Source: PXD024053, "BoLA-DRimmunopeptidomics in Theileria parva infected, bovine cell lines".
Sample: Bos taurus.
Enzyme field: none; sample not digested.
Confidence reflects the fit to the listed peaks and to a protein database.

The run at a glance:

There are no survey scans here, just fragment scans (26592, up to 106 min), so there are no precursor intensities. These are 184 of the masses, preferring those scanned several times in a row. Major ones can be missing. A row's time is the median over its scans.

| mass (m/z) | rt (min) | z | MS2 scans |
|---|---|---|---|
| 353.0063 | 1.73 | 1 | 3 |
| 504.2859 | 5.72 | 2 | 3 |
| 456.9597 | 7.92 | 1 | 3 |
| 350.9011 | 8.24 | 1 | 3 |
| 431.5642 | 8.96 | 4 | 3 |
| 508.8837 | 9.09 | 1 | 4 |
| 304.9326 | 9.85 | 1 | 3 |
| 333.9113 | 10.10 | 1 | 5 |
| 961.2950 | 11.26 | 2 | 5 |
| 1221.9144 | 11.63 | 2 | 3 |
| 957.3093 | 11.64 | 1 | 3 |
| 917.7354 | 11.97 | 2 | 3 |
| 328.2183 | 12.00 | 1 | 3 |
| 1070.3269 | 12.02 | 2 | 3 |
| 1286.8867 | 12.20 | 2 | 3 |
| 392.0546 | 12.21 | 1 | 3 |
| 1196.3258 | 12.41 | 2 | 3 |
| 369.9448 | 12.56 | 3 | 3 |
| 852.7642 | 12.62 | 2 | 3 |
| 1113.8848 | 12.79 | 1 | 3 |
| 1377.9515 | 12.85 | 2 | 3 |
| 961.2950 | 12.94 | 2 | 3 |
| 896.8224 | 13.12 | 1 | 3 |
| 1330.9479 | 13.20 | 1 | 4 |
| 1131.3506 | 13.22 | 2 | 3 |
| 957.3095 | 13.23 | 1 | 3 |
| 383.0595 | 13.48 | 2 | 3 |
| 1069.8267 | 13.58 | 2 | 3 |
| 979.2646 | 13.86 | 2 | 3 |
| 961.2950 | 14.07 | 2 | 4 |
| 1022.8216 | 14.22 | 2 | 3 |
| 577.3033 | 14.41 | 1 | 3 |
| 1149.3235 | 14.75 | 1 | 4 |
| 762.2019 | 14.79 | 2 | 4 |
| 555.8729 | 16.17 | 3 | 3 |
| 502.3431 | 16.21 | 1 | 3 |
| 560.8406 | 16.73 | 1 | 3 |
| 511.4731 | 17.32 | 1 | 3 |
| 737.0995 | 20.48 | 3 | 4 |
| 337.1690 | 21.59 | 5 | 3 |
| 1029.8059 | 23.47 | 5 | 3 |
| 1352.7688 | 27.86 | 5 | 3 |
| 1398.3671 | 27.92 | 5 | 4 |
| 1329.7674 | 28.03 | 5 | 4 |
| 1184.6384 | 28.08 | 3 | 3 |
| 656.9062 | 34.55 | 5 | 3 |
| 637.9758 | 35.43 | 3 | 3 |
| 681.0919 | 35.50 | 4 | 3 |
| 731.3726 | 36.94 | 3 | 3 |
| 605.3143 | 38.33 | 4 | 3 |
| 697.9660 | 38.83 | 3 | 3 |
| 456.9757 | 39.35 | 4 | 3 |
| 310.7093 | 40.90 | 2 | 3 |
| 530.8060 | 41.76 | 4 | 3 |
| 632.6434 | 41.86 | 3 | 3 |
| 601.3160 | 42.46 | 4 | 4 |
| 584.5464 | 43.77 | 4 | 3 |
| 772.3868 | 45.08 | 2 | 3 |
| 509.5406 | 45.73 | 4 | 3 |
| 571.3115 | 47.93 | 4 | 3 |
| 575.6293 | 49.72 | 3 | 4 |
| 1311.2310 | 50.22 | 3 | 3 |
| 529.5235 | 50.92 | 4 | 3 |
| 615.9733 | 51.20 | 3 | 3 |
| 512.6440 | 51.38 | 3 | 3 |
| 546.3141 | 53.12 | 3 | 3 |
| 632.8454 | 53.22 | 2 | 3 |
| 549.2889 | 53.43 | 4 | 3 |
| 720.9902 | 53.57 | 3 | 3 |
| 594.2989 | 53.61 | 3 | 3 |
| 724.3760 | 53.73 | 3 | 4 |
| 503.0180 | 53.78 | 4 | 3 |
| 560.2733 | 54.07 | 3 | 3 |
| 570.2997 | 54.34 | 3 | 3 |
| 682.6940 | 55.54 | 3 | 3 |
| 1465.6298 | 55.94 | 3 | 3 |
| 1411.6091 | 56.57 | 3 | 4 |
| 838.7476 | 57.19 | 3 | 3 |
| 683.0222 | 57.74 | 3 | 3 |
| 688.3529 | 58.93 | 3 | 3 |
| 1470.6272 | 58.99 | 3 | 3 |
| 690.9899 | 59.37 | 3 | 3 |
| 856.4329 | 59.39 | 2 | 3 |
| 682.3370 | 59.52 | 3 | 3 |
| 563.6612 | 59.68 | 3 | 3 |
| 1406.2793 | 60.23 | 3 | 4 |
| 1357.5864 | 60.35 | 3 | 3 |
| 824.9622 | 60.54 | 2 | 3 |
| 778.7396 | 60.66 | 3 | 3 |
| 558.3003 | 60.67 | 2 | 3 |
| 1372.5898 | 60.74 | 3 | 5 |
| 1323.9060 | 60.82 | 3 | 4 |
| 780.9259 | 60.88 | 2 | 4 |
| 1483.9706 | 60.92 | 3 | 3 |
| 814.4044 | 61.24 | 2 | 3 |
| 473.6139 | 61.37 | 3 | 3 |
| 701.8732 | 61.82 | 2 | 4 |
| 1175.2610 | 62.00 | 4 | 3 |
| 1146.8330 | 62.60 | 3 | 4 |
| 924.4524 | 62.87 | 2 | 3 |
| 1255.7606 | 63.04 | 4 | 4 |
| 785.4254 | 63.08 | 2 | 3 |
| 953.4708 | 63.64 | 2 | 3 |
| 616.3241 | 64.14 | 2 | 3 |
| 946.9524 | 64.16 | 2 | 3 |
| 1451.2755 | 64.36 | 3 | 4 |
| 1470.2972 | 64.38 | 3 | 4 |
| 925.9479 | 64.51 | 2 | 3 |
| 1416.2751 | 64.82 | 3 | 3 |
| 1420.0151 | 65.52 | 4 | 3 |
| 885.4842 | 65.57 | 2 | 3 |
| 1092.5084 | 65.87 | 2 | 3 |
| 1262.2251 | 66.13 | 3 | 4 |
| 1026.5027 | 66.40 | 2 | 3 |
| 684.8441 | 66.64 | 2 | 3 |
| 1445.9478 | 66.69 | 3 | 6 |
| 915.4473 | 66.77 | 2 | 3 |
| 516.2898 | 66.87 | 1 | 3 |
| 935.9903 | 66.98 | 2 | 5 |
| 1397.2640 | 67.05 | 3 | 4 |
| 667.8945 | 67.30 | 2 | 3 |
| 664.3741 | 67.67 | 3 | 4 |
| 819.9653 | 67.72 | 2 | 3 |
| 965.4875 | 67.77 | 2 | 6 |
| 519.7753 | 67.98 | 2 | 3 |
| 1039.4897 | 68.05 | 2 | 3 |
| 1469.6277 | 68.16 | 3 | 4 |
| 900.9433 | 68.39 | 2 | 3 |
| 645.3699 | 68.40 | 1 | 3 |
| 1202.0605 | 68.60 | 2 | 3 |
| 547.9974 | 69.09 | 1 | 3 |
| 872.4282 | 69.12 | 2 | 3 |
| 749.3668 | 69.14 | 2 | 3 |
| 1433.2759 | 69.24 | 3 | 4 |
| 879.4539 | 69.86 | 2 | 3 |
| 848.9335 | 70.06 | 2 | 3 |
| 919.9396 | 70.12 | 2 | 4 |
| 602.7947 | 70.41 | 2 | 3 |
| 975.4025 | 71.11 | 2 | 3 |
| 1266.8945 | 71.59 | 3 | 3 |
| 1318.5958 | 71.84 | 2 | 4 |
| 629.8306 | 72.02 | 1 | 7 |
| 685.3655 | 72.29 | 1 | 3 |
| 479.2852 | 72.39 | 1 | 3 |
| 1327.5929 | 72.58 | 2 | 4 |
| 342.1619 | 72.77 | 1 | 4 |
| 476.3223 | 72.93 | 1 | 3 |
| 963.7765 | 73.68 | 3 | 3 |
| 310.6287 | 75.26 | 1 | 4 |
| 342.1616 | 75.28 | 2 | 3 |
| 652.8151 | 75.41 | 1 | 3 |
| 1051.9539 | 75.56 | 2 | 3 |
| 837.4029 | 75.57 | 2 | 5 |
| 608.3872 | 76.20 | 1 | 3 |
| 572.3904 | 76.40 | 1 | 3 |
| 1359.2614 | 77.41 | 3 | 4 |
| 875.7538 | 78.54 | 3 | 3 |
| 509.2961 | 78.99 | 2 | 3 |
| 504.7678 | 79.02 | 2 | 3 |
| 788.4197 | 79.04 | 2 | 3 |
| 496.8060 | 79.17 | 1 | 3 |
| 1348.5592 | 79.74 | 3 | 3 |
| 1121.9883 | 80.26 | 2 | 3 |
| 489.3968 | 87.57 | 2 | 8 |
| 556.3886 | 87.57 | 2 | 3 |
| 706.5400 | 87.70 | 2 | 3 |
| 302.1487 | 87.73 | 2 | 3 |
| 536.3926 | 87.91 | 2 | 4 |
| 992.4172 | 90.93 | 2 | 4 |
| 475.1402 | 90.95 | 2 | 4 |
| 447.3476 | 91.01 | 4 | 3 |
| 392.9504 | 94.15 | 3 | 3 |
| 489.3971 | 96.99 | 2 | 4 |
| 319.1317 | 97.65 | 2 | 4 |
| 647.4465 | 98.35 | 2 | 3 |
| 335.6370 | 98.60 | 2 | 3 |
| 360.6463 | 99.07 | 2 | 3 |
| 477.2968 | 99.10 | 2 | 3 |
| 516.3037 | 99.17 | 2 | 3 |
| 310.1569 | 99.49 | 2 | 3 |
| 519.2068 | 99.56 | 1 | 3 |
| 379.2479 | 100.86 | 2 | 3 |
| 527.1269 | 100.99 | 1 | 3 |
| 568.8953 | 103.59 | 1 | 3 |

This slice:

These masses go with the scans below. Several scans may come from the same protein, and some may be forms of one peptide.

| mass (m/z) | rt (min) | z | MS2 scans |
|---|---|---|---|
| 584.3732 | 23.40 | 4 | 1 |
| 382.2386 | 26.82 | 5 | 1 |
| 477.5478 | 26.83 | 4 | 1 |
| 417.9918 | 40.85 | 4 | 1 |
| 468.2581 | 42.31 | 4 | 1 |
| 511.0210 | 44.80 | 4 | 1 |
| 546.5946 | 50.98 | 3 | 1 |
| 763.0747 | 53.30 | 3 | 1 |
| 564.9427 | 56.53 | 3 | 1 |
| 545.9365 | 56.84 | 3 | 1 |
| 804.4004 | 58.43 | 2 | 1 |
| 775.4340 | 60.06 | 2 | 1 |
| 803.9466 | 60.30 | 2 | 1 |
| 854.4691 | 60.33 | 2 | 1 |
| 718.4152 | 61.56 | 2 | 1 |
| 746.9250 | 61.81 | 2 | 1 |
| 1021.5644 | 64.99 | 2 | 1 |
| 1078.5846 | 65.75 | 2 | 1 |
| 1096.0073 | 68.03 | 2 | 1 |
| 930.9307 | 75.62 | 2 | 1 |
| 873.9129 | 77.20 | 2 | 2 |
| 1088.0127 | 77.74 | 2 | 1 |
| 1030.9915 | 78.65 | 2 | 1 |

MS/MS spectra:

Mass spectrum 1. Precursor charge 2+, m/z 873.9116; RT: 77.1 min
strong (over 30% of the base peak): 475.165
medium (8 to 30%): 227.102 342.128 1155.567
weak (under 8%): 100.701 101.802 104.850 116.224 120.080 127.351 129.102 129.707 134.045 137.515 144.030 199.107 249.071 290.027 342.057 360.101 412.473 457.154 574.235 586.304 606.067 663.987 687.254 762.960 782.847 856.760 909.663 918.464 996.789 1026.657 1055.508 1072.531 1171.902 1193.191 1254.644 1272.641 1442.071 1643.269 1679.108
Best match: LELTELQNMTVPEDD, 90%
What each peak is: 134.045 = y1, 249.071 = y2, 475.165 = y4, 574.235 = y5, 586.304 = b5, 1072.531 = b9, 1272.641 = b11, 360.101 = y3-H2O, 457.154 = y4-H2O, 1055.508 = b9-NH3, 1155.567 = b10-H2O, 1254.644 = b11-H2O, 199.107 = PE-CO internal, 227.102 = PE internal, 342.128 = PED internal

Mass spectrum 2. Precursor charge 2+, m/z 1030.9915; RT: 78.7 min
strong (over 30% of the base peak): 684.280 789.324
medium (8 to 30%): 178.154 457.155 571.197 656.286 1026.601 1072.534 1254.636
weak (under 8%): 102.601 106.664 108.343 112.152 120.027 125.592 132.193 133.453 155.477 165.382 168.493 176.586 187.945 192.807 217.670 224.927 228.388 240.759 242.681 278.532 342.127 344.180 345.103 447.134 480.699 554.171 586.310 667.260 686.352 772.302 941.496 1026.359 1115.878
Against scan 1, this peptide measures about 314.16 Da heavier. The peaks in common include scan 1's b5 and b9. Shifted by that mass: that scan's y4 to 789.324 (y7 here).
Best match: LELTELQNMTVPEDDNIS, 60%
What each peak is: 789.324 = y7, 586.310 = b5, 941.496 = b8, 1072.534 = b9, 772.302 = y7-NH3, 1254.636 = b11-H2O, 342.127 = PED internal, 344.180 = ELT internal, 345.103 = DDN internal, 457.155 = PEDD internal, 571.197 = PEDDN internal, 684.280 = PEDDNI internal

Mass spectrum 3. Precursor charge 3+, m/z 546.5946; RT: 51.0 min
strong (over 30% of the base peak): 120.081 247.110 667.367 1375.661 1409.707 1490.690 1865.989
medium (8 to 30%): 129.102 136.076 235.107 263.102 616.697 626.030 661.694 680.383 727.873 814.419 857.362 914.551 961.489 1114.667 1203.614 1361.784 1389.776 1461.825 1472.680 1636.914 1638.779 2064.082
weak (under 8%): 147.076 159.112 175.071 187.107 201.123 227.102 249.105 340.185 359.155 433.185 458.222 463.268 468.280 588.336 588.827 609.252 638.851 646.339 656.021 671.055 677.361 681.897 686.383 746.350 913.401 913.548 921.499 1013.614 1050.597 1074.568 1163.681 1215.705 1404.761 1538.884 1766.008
Best match: FDGDEIFHVDMGKK, 98%
What each peak is: 463.268 = y4, 677.361 = y6, 814.419 = y7, 961.489 = y8, 1074.568 = y9, 1203.614 = y10, 1375.661 = y12, 1490.690 = y13, 263.102 = b2, 129.102 = y1-H2O, 1472.680 = y13-H2O, 235.107 = a2, 120.081 = imm. F

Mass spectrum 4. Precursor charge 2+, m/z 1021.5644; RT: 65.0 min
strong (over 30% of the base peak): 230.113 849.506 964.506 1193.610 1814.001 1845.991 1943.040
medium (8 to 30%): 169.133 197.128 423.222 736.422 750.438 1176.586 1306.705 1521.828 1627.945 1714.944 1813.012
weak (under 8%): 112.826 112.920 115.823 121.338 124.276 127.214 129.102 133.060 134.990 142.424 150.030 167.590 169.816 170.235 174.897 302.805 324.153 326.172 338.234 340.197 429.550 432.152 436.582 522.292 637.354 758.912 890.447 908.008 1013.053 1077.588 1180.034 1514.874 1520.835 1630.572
Best match: VPPEVTLLPNKPVELGEPN, 90%
What each peak is: 133.060 = y1, 230.113 = y2, 1193.610 = y11, 1306.705 = y12, 1520.835 = y14, 1845.991 = y17, 1943.040 = y18, 197.128 = b2, 423.222 = b4, 522.292 = b5, 736.422 = b7, 849.506 = b8, 1813.012 = b17, 964.506 = y9-H2O, 1176.586 = y11-NH3, 169.133 = a2, 1013.053 = precursor-NH3++, 324.153 = PPE internal, 326.172 = PEV internal, 340.197 = PNK internal, 637.354 = PPEVTL internal, 1521.828 = y14 isotope

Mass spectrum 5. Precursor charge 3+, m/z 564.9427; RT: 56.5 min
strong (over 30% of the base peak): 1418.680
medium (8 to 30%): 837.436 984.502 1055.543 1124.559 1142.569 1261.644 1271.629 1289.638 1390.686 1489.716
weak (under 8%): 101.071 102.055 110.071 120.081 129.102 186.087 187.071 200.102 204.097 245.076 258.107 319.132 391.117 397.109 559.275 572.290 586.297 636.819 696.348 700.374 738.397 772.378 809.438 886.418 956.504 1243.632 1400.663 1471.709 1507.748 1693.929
Best match: RLPEFGHFASFEAQG, 99%
What each peak is: 204.097 = y2, 700.374 = b6, 837.436 = b7, 984.502 = b8, 1055.543 = b9, 1142.569 = b10, 1289.638 = b11, 1418.680 = b12, 1489.716 = b13, 186.087 = y2-H2O, 187.071 = y2-NH3, 258.107 = y3-NH3, 1124.559 = b10-H2O, 1271.629 = b11-H2O, 1400.663 = b12-H2O, 1471.709 = b13-H2O, 809.438 = a7, 956.504 = a8, 1261.644 = a11, 1390.686 = a12, 200.102 = AQ internal, 101.071 = imm. Q, 102.055 = imm. E, 110.071 = imm. H, 120.081 = imm. F

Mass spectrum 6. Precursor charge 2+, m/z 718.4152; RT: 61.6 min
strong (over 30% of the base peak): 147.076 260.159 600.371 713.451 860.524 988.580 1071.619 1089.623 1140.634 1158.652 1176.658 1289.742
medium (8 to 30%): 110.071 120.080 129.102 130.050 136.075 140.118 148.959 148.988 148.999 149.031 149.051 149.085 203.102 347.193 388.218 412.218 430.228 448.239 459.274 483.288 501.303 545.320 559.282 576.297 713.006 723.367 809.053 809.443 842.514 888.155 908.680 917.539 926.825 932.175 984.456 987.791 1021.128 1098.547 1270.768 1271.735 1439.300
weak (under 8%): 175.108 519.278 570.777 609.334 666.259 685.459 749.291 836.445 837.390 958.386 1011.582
Best match: TTGKLVIFGATSLQ, 99%
What each peak is: 147.076 = y1, 260.159 = y2, 347.193 = y3, 448.239 = y4, 519.278 = y5, 576.297 = y6, 723.367 = y7, 836.445 = y8, 203.102 = b2, 388.218 = b4, 501.303 = b5, 600.371 = b6, 713.451 = b7, 860.524 = b8, 917.539 = b9, 459.274 = b9++, 988.580 = b10, 1089.623 = b11, 545.320 = b11++, 1176.658 = b12, 1289.742 = b13, 130.050 = y1-NH3, 430.228 = y4-H2O, 483.288 = b5-H2O, 842.514 = b8-H2O, 1071.619 = b11-H2O, 1158.652 = b12-H2O, 1271.735 = b13-H2O, 175.108 = a2, 685.459 = a7, 120.080 = imm. F

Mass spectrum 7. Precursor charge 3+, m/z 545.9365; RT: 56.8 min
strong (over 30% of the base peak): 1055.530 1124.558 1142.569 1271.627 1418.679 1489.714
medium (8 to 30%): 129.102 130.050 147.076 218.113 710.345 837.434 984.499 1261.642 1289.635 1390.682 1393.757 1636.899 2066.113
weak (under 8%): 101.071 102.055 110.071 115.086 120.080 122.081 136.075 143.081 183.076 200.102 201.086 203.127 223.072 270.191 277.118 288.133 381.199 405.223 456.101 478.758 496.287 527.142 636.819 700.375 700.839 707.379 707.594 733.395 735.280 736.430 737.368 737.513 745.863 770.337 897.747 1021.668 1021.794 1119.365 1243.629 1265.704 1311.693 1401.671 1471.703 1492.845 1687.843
Compared with scan 5, the neutral mass is about 57.02 Da lighter. Recurring here: scan 5's b6, b7, b8, b9, b10, b11, b12 and b13. Moved by the same mass: that scan's y2 to 147.076 (y1 here).
Best match: RLPEFGHFASFEAQ, 99%
What each peak is: 147.076 = y1, 218.113 = y2, 270.191 = b2, 496.287 = b4, 700.375 = b6, 837.434 = b7, 984.499 = b8, 1055.530 = b9, 1142.569 = b10, 1289.635 = b11, 1418.679 = b12, 1489.714 = b13, 130.050 = y1-NH3, 200.102 = y2-H2O, 201.086 = y2-NH3, 1124.558 = b10-H2O, 1271.627 = b11-H2O, 700.839 = b12-H2O++, 1471.703 = b13-H2O, 1261.642 = a11, 1390.682 = a12, 277.118 = EF internal, 101.071 = imm. Q, 102.055 = imm. E, 110.071 = imm. H, 120.080 = imm. F

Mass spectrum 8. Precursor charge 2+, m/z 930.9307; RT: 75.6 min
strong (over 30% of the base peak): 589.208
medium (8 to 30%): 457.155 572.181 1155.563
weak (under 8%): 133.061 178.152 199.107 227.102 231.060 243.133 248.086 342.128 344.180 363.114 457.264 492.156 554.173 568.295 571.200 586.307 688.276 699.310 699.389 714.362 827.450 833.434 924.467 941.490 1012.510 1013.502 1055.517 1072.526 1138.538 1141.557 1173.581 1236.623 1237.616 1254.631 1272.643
Against scan 1, this peptide measures about 114.04 Da heavier. Recurring here: that scan's b5, b9 and b11. Moved by the same mass: that scan's y1 to 248.086 (y2 here), y2 to 363.114 (y3 here), y4 to 589.208 (y5 here), y5 to 688.276 (y6 here).
Best match: LELTELQNMTVPEDDN, 99%
What each peak is: 133.061 = y1, 248.086 = y2, 363.114 = y3, 492.156 = y4, 589.208 = y5, 688.276 = y6, 243.133 = b2, 457.264 = b4, 586.307 = b5, 699.389 = b6, 827.450 = b7, 941.490 = b8, 1072.526 = b9, 1173.581 = b10, 1272.643 = b11, 231.060 = y2-NH3, 571.200 = y5-H2O, 572.181 = y5-NH3, 568.295 = b5-H2O, 924.467 = b8-NH3, 1055.517 = b9-NH3, 1155.563 = b10-H2O, 1254.631 = b11-H2O, 199.107 = PE-CO internal, 227.102 = PE internal, 342.128 = PED internal, 344.180 = ELT internal, 457.155 = PEDD internal

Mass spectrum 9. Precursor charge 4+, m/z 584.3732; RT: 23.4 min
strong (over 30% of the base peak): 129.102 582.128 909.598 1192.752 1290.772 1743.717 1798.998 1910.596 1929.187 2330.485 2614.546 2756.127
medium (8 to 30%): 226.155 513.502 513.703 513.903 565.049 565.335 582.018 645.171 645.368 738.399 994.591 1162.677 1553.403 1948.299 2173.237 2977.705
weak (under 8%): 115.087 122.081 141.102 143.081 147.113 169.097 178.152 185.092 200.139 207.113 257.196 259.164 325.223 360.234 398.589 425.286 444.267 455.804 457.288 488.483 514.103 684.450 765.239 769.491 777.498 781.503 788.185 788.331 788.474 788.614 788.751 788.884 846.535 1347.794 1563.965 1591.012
Best match: unknown

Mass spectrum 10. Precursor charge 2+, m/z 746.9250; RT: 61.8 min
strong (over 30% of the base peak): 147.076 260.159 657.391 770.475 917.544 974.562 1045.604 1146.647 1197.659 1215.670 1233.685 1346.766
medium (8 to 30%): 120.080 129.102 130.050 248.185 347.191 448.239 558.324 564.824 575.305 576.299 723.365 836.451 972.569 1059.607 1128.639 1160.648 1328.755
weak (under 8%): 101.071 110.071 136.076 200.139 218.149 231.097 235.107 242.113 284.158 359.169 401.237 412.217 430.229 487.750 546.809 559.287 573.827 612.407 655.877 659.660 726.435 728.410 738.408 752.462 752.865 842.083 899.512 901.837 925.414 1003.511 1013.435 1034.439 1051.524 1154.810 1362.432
Against scan 6, the neutral mass is about 57.02 Da heavier. Recurring here: that scan's y1, y2, y3, y4, y6, y7 and y8. Moved by the same mass: that scan's b5 to 558.324 (b6 here), b6 to 657.391 (b7 here), b7 to 770.475 (b8 here), b8 to 917.544 (b9 here), b9 to 974.562 (b10 here).
Best match: GTTGKLVIFGATSLQ, 99%
What each peak is: 147.076 = y1, 260.159 = y2, 347.191 = y3, 448.239 = y4, 576.299 = y6, 723.365 = y7, 836.451 = y8, 558.324 = b6, 657.391 = b7, 770.475 = b8, 917.544 = b9, 974.562 = b10, 1045.604 = b11, 1146.647 = b12, 573.827 = b12++, 1233.685 = b13, 1346.766 = b14, 130.050 = y1-NH3, 430.229 = y4-H2O, 242.113 = b3-H2O, 752.462 = b8-H2O, 1128.639 = b12-H2O, 564.824 = b12-H2O++, 1215.670 = b13-H2O, 1328.755 = b14-H2O, 738.408 = precursor-NH3++, 101.071 = imm. Q, 120.080 = imm. F

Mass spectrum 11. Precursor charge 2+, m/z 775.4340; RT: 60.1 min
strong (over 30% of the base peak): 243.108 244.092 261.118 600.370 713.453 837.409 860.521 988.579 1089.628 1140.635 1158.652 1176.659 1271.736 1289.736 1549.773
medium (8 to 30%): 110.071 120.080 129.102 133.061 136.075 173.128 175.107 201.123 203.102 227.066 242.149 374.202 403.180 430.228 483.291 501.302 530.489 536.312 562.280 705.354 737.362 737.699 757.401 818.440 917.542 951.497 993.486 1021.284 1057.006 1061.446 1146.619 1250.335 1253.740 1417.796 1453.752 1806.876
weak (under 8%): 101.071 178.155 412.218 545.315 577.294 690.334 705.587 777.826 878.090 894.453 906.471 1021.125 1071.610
Relative to scan 6, the neutral mass is about 114.04 Da heavier. Shared peaks include that scan's b7, b8, b9, b10, b11, b11++, b12 and b13. Moved by the same mass: that scan's y1 to 261.118 (y2 here), y2 to 374.202 (y3 here), y4 to 562.280 (y5 here), y6 to 690.334 (y7 here), y7 to 837.409 (y8 here).
Best match: TTGKLVIFGATSLQN, 99%
What each peak is: 133.061 = y1, 261.118 = y2, 374.202 = y3, 562.280 = y5, 690.334 = y7, 837.409 = y8, 203.102 = b2, 501.302 = b5, 600.370 = b6, 713.453 = b7, 860.521 = b8, 917.542 = b9, 988.579 = b10, 1089.628 = b11, 545.315 = b11++, 1176.659 = b12, 1289.736 = b13, 1417.796 = b14, 243.108 = y2-H2O, 244.092 = y2-NH3, 483.291 = b5-H2O, 1071.610 = b11-H2O, 536.312 = b11-H2O++, 1158.652 = b12-H2O, 1271.736 = b13-H2O, 175.107 = a2, 173.128 = SL-CO internal, 201.123 = SL internal, 242.149 = LQ internal, 430.228 = TSLQ internal, 101.071 = imm. Q, 120.080 = imm. F

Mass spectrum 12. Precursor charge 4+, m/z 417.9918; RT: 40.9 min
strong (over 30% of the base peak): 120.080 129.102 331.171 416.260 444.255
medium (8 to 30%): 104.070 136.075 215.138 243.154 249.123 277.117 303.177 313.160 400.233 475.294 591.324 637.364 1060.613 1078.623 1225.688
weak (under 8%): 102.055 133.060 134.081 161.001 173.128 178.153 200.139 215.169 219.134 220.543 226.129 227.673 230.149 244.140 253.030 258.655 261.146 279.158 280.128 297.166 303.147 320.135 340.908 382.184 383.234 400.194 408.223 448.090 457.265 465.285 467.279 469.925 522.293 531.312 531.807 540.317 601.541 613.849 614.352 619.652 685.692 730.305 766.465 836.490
Best match: RSSLFELAKKTKFN, 99%
What each peak is: 133.060 = y1, 280.128 = y2, 408.223 = y3, 637.364 = y5, 383.234 = y6++, 836.490 = y7, 475.294 = y8++, 1078.623 = y9, 1225.688 = y10, 244.140 = b2, 331.171 = b3, 444.255 = b4, 591.324 = b5, 1060.613 = y9-H2O, 226.129 = b2-H2O, 313.160 = b3-H2O, 303.177 = a3, 416.260 = a4, 200.139 = AK internal, 230.149 = KT internal, 249.123 = FE-CO internal, 277.117 = FE internal, 102.055 = imm. E, 120.080 = imm. F

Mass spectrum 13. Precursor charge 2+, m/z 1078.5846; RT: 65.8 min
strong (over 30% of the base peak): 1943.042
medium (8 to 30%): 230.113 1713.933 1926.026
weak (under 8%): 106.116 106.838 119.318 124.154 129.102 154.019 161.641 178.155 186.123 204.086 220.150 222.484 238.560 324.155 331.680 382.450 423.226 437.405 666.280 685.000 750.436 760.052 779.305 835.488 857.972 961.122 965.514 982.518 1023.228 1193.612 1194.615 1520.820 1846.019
Relative to scan 4, the neutral mass is about 114.04 Da heavier. Recurring here: scan 4's y2, y11, y14 and y18.
Best match: NVPPEVTLLPNKPVELGEPN, 90%
What each peak is: 230.113 = y2, 982.518 = y9, 1193.612 = y11, 1520.820 = y14, 1943.042 = y18, 1926.026 = y18-NH3, 186.123 = a2, 324.155 = PPE internal, 1194.615 = y11 isotope

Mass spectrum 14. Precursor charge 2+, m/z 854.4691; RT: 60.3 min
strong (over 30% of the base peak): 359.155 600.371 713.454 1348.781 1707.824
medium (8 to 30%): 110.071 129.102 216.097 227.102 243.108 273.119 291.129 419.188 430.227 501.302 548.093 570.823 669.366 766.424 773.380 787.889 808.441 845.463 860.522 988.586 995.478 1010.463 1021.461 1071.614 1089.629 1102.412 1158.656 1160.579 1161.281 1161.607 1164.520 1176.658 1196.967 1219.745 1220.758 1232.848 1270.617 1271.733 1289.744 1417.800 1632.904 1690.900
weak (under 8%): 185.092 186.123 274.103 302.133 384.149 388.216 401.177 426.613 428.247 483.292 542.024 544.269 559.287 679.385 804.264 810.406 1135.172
Compared with scan 11, this peptide measures about 158.07 Da heavier. The peaks in common include that scan's b6, b7, b8, b10, b11, b12, b13 and b14. Moved by the same mass: that scan's y1 to 291.129 (y3 here), y2 to 419.188 (y4 here), y8 to 995.478 (y10 here).
Best match: TTGKLVIFGATSLQNTG, 99%
What each peak is: 291.129 = y3, 419.188 = y4, 995.478 = y10, 388.216 = b4, 501.302 = b5, 600.371 = b6, 713.454 = b7, 860.522 = b8, 988.586 = b10, 1089.629 = b11, 1176.658 = b12, 1289.744 = b13, 1417.800 = b14, 766.424 = b15++, 1632.904 = b16, 273.119 = y3-H2O, 274.103 = y3-NH3, 401.177 = y4-H2O, 773.380 = y8-H2O, 185.092 = b2-H2O, 483.292 = b5-H2O, 1071.614 = b11-H2O, 1158.656 = b12-H2O, 1271.733 = b13-H2O, 808.441 = b16-NH3++, 845.463 = precursor-H2O++, 186.123 = GK internal, 216.097 = NT internal, 243.108 = QN internal, 430.227 = TSLQ internal

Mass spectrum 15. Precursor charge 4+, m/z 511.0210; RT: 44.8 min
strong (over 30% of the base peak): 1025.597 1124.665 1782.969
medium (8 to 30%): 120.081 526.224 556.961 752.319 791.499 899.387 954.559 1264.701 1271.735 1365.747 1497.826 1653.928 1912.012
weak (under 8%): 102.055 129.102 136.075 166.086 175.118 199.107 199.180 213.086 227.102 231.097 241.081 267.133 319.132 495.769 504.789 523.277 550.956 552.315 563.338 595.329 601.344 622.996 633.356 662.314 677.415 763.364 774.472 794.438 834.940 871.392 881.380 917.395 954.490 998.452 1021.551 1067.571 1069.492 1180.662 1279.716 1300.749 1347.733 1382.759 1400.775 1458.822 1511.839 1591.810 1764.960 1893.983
Best match: EEERPEFVAYPHLRIR, 99%
What each peak is: 175.118 = y1, 791.499 = y6, 954.559 = y7, 1025.597 = y8, 1124.665 = y9, 1271.735 = y10, 1400.775 = y11, 1497.826 = y12, 1653.928 = y13, 1782.969 = y14, 1912.012 = y15, 917.395 = b7, 677.415 = y5-NH3, 774.472 = y6-NH3, 504.789 = y8-NH3++, 1382.759 = y11-H2O, 1764.960 = y14-H2O, 241.081 = b2-H2O, 526.224 = b4-H2O, 752.319 = b6-H2O, 899.387 = b7-H2O, 998.452 = b8-H2O, 1069.492 = b9-H2O, 102.055 = a1, 231.097 = a2, 199.107 = PE-CO internal, 227.102 = PE internal, 120.081 = imm. F, 136.075 = imm. Y

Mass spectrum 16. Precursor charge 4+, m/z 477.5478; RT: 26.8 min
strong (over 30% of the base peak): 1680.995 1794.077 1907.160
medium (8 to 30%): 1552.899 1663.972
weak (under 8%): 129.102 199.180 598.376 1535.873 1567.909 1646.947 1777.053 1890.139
Best match: IIKGVRKANTVERRGPL, 90%
What each peak is: 598.376 = y5, 1552.899 = y14, 1680.995 = y15, 1794.077 = y16, 1535.873 = y14-NH3, 1663.972 = y15-NH3, 1777.053 = y16-NH3, 199.180 = a2, 1907.160 = precursor

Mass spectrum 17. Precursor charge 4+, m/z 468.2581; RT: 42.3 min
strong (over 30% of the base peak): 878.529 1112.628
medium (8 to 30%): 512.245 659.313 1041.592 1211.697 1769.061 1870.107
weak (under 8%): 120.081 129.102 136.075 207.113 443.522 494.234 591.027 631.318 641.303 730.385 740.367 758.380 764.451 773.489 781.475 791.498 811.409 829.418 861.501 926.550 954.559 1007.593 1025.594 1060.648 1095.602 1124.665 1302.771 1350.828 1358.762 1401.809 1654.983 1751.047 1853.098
Best match: ERPEFVAYPHLRIRS, 90%
What each peak is: 781.475 = y6, 878.529 = y7, 1041.592 = y8, 1112.628 = y9, 1211.697 = y10, 1358.762 = y11, 512.245 = b4, 659.313 = b5, 758.380 = b6, 829.418 = b7, 764.451 = y6-NH3, 861.501 = y7-NH3, 1095.602 = y9-NH3, 494.234 = b4-H2O, 641.303 = b5-H2O, 740.367 = b6-H2O, 811.409 = b7-H2O, 631.318 = a5, 730.385 = a6, 773.489 = PHLRIR internal, 120.081 = imm. F, 136.075 = imm. Y

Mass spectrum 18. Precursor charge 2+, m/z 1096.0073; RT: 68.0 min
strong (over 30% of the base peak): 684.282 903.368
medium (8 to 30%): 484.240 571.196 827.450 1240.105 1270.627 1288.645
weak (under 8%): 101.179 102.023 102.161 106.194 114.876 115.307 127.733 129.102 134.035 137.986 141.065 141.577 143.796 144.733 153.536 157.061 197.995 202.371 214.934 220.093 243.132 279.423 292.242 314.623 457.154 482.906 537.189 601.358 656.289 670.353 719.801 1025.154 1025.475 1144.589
Best match: LELTELQNM(+15.99)TVPEDDNISN, 60%
What each peak is: 220.093 = y2, 903.368 = y8, 243.132 = b2, 827.450 = b7, 1288.645 = b11, 1270.627 = b11-H2O, 457.154 = PEDD internal, 571.196 = PEDDN internal, 684.282 = PEDDNI internal

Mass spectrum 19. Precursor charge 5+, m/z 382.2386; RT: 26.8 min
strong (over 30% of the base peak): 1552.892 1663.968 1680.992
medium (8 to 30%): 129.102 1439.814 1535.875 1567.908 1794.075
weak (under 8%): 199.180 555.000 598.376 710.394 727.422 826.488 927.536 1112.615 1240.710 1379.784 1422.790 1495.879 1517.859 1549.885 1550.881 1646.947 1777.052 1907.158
Same neutral mass as scan 16, in a different charge state and at about the same time. Recurring here: that scan's y5, y14, y15 and y16.
Best match: IIKGVRKANTVERRGPL, 99%
What each peak is: 598.376 = y5, 727.422 = y6, 826.488 = y7, 927.536 = y8, 1112.615 = y10, 1240.710 = y11, 1495.879 = y13, 1552.892 = y14, 1680.992 = y15, 1794.075 = y16, 710.394 = y6-NH3, 1379.784 = y12-NH3, 1535.875 = y14-NH3, 1663.968 = y15-NH3, 1777.052 = y16-NH3, 199.180 = a2, 1907.158 = precursor

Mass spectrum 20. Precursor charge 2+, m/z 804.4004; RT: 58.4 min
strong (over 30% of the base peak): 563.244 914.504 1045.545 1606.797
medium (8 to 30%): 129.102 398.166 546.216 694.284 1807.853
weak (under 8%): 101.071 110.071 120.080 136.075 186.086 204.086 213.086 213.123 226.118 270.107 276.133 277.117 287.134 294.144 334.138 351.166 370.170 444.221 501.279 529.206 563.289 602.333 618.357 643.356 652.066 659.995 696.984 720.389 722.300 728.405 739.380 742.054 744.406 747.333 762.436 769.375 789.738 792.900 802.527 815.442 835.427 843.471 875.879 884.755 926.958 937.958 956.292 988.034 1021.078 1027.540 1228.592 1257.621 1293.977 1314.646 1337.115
Best match: APQFKATAVMPDGQF, 99%
What each peak is: 294.144 = y2, 351.166 = y3, 563.244 = y5, 694.284 = y6, 444.221 = b4, 643.356 = b6, 744.406 = b7, 815.442 = b8, 914.504 = b9, 1045.545 = b10, 1257.621 = b12, 1314.646 = b13, 276.133 = y2-H2O, 277.117 = y2-NH3, 334.138 = y3-NH3, 546.216 = y5-NH3, 1027.540 = b10-H2O, 563.289 = b11-NH3++, 186.086 = GQ internal, 213.086 = PD internal, 226.118 = PQ internal, 270.107 = PDG internal, 398.166 = PDGQ internal, 501.279 = PQFK internal, 101.071 = imm. Q, 120.080 = imm. F

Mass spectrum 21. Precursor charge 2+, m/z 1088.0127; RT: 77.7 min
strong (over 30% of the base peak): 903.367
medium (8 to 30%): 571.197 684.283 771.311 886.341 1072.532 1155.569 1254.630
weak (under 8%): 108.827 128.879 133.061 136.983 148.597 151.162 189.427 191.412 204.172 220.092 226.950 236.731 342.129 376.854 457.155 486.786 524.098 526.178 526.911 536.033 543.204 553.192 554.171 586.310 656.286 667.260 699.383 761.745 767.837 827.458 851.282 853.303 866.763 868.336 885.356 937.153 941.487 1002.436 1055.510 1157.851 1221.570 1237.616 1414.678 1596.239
Compared with scan 8, this peptide measures about 314.16 Da heavier. Shared peaks include scan 8's b5, b8, b9 and y1. Shifted by that mass: scan 8's y5 to 903.367 (y8 here), y6 to 1002.436 (y9 here).
Best match: LELTELQNMTVPEDDNISN, 99%
What each peak is: 133.061 = y1, 220.092 = y2, 903.367 = y8, 1002.436 = y9, 586.310 = b5, 941.487 = b8, 1072.532 = b9, 885.356 = y8-H2O, 886.341 = y8-NH3, 1055.510 = b9-NH3, 1155.569 = b10-H2O, 1254.630 = b11-H2O, 342.129 = PED internal, 457.155 = PEDD internal, 571.197 = PEDDN internal, 684.283 = PEDDNI internal

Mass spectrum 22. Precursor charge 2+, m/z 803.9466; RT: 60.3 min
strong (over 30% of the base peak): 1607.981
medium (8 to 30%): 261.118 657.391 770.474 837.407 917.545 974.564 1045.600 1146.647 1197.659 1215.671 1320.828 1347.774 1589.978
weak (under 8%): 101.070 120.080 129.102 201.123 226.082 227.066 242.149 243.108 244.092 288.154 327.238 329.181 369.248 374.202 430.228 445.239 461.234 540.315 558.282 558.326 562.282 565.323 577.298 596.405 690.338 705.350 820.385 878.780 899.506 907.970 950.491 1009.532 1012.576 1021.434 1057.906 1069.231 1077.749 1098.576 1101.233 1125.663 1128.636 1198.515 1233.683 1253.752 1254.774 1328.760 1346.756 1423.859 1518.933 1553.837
Relative to scan 11, this peptide measures about 57.03 Da heavier. The peaks in common include that scan's y2, y3, y5, y7 and y8. Moved by the same mass: scan 11's b5 to 558.326 (b6 here), b6 to 657.391 (b7 here), b7 to 770.474 (b8 here), b8 to 917.545 (b9 here), b9 to 974.564 (b10 here).
Best match: GTTGKLVIFGATSLQN, 99%
What each peak is: 261.118 = y2, 374.202 = y3, 461.234 = y4, 562.282 = y5, 690.338 = y7, 837.407 = y8, 950.491 = y9, 445.239 = b5, 558.326 = b6, 657.391 = b7, 770.474 = b8, 917.545 = b9, 974.564 = b10, 1045.600 = b11, 1146.647 = b12, 1233.683 = b13, 1346.756 = b14, 243.108 = y2-H2O, 244.092 = y2-NH3, 820.385 = y8-NH3, 540.315 = b6-H2O, 1128.636 = b12-H2O, 1215.671 = b13-H2O, 1328.760 = b14-H2O, 201.123 = SL internal, 329.181 = SLQ internal, 430.228 = TSLQ internal, 101.070 = imm. Q, 120.080 = imm. F
Likely also present: LAGLKILRVINEPTA (2+, m/z 804.50): 242.149 = b3, 288.154 = y3, 1012.576 = y9, 1077.749 = b10, 1125.663 = y10, 1253.752 = y11, 1320.828 = b12, 1423.859 = y13, 1518.933 = b14

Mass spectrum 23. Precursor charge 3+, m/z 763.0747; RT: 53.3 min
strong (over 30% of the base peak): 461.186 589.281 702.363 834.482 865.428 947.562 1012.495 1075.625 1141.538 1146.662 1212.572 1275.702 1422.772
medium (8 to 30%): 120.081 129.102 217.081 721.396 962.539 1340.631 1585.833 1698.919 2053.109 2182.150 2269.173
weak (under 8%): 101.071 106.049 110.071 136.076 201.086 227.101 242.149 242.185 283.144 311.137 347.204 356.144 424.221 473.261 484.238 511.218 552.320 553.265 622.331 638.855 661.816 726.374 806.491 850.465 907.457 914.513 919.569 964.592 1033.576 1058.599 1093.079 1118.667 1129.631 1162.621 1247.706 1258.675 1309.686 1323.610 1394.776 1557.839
Best match: IKENHVIIQAEFYLKPEES, 95%
What each peak is: 106.049 = y1, 461.186 = y4, 589.281 = y5, 702.363 = y6, 865.428 = y7, 1012.495 = y8, 1141.538 = y9, 1212.572 = y10, 1340.631 = y11, 242.185 = b2, 622.331 = b5, 721.396 = b6, 834.482 = b7, 947.562 = b8, 1075.625 = b9, 1146.662 = b10, 1275.702 = b11, 1422.772 = b12, 1585.833 = b13, 1698.919 = b14, 962.539 = b16++, 2053.109 = b17, 2182.150 = b18, 217.081 = y2-H2O, 1323.610 = y11-NH3, 661.816 = y11-H2O++, 1058.599 = b9-NH3, 1129.631 = b10-NH3, 1258.675 = b11-NH3, 806.491 = a7, 919.569 = a8, 1118.667 = a10, 1247.706 = a11, 1394.776 = a12, 1557.839 = a13, 201.086 = AE internal, 227.101 = PE internal, 242.149 = IQ internal, 283.144 = FY-CO internal, 311.137 = FY internal, 356.144 = PEE internal, 424.221 = FYL internal, 484.238 = KPEE internal, 511.218 = AEFY internal, 552.320 = FYLK internal, 553.265 = EFYL internal, 101.071 = imm. Q, 110.071 = imm. H, 120.081 = imm. F, 136.076 = imm. Y

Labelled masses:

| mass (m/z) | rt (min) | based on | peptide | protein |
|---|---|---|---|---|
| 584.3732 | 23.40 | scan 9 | unknown | - |
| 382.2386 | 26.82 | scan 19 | IIKGVRKANTVERRGPL | BOLA-DRA |
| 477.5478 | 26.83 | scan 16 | IIKGVRKANTVERRGPL | BOLA-DRA |
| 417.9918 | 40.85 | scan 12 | RSSLFELAKKTKFN | SLC38A1 |
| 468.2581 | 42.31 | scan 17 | ERPEFVAYPHLRIRS | COX6A1 |
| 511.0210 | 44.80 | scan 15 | EEERPEFVAYPHLRIR | COX6A1 |
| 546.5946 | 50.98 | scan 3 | FDGDEIFHVDMGKK | BOLA-DRA |
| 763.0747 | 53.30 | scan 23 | IKENHVIIQAEFYLKPEES | BOLA-DRA |
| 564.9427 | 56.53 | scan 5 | RLPEFGHFASFEAQG | BOLA-DRA |
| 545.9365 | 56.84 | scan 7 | RLPEFGHFASFEAQ | BOLA-DRA |
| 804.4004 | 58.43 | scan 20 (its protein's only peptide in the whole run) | APQFKATAVMPDGQF | PRDX1 (rests on one peptide) |
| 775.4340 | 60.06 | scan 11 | TTGKLVIFGATSLQN | SLC38A1 |
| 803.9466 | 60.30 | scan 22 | GTTGKLVIFGATSLQN | SLC38A1 |
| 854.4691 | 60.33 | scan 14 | TTGKLVIFGATSLQNTG | SLC38A1 |
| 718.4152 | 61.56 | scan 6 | TTGKLVIFGATSLQ | SLC38A1 |
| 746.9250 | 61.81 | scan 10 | GTTGKLVIFGATSLQ | SLC38A1 |
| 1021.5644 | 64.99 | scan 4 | VPPEVTLLPNKPVELGEPN | BOLA-DRA |
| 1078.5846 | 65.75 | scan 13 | NVPPEVTLLPNKPVELGEPN | BOLA-DRA |
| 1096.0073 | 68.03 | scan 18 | LELTELQNM(+15.99)TVPEDDNISN (uncertain) | SLC38A1, if the peptide is right |
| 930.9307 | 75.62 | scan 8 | LELTELQNMTVPEDDN | SLC38A1 |
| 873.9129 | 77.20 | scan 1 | LELTELQNMTVPEDD | SLC38A1 |
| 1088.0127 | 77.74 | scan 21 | LELTELQNMTVPEDDNISN | SLC38A1 |
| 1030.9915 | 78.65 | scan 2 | LELTELQNMTVPEDDNIS (uncertain) | SLC38A1, if the peptide is right |

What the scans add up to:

- Scans 1, 6, 8, 10, 11, 12, 14, 21 and 22: 9 peptides of Solute carrier family 38 member 1 (SLC38A1, F1MTX9). These scans cover residues 8-26, 143-160 and 375-388 of its 486 residues. Scans 2 and 18 may belong here too.
- Scans 3, 4, 5, 7, 13, 16, 19 and 23: 7 peptides of Major histocompatibility complex, class II, DR alpha (BOLA-DRA, F6QPB9). These scans cover residues 43-61, 68-81, 86-100, 126-145 and 255-271 of its 271 residues.
- Scans 15 and 17: 2 peptides of Cytochrome c oxidase subunit 6A1, mitochondrial (COX6A1, P13182). These scans cover residues 65-81 of its 109 residues.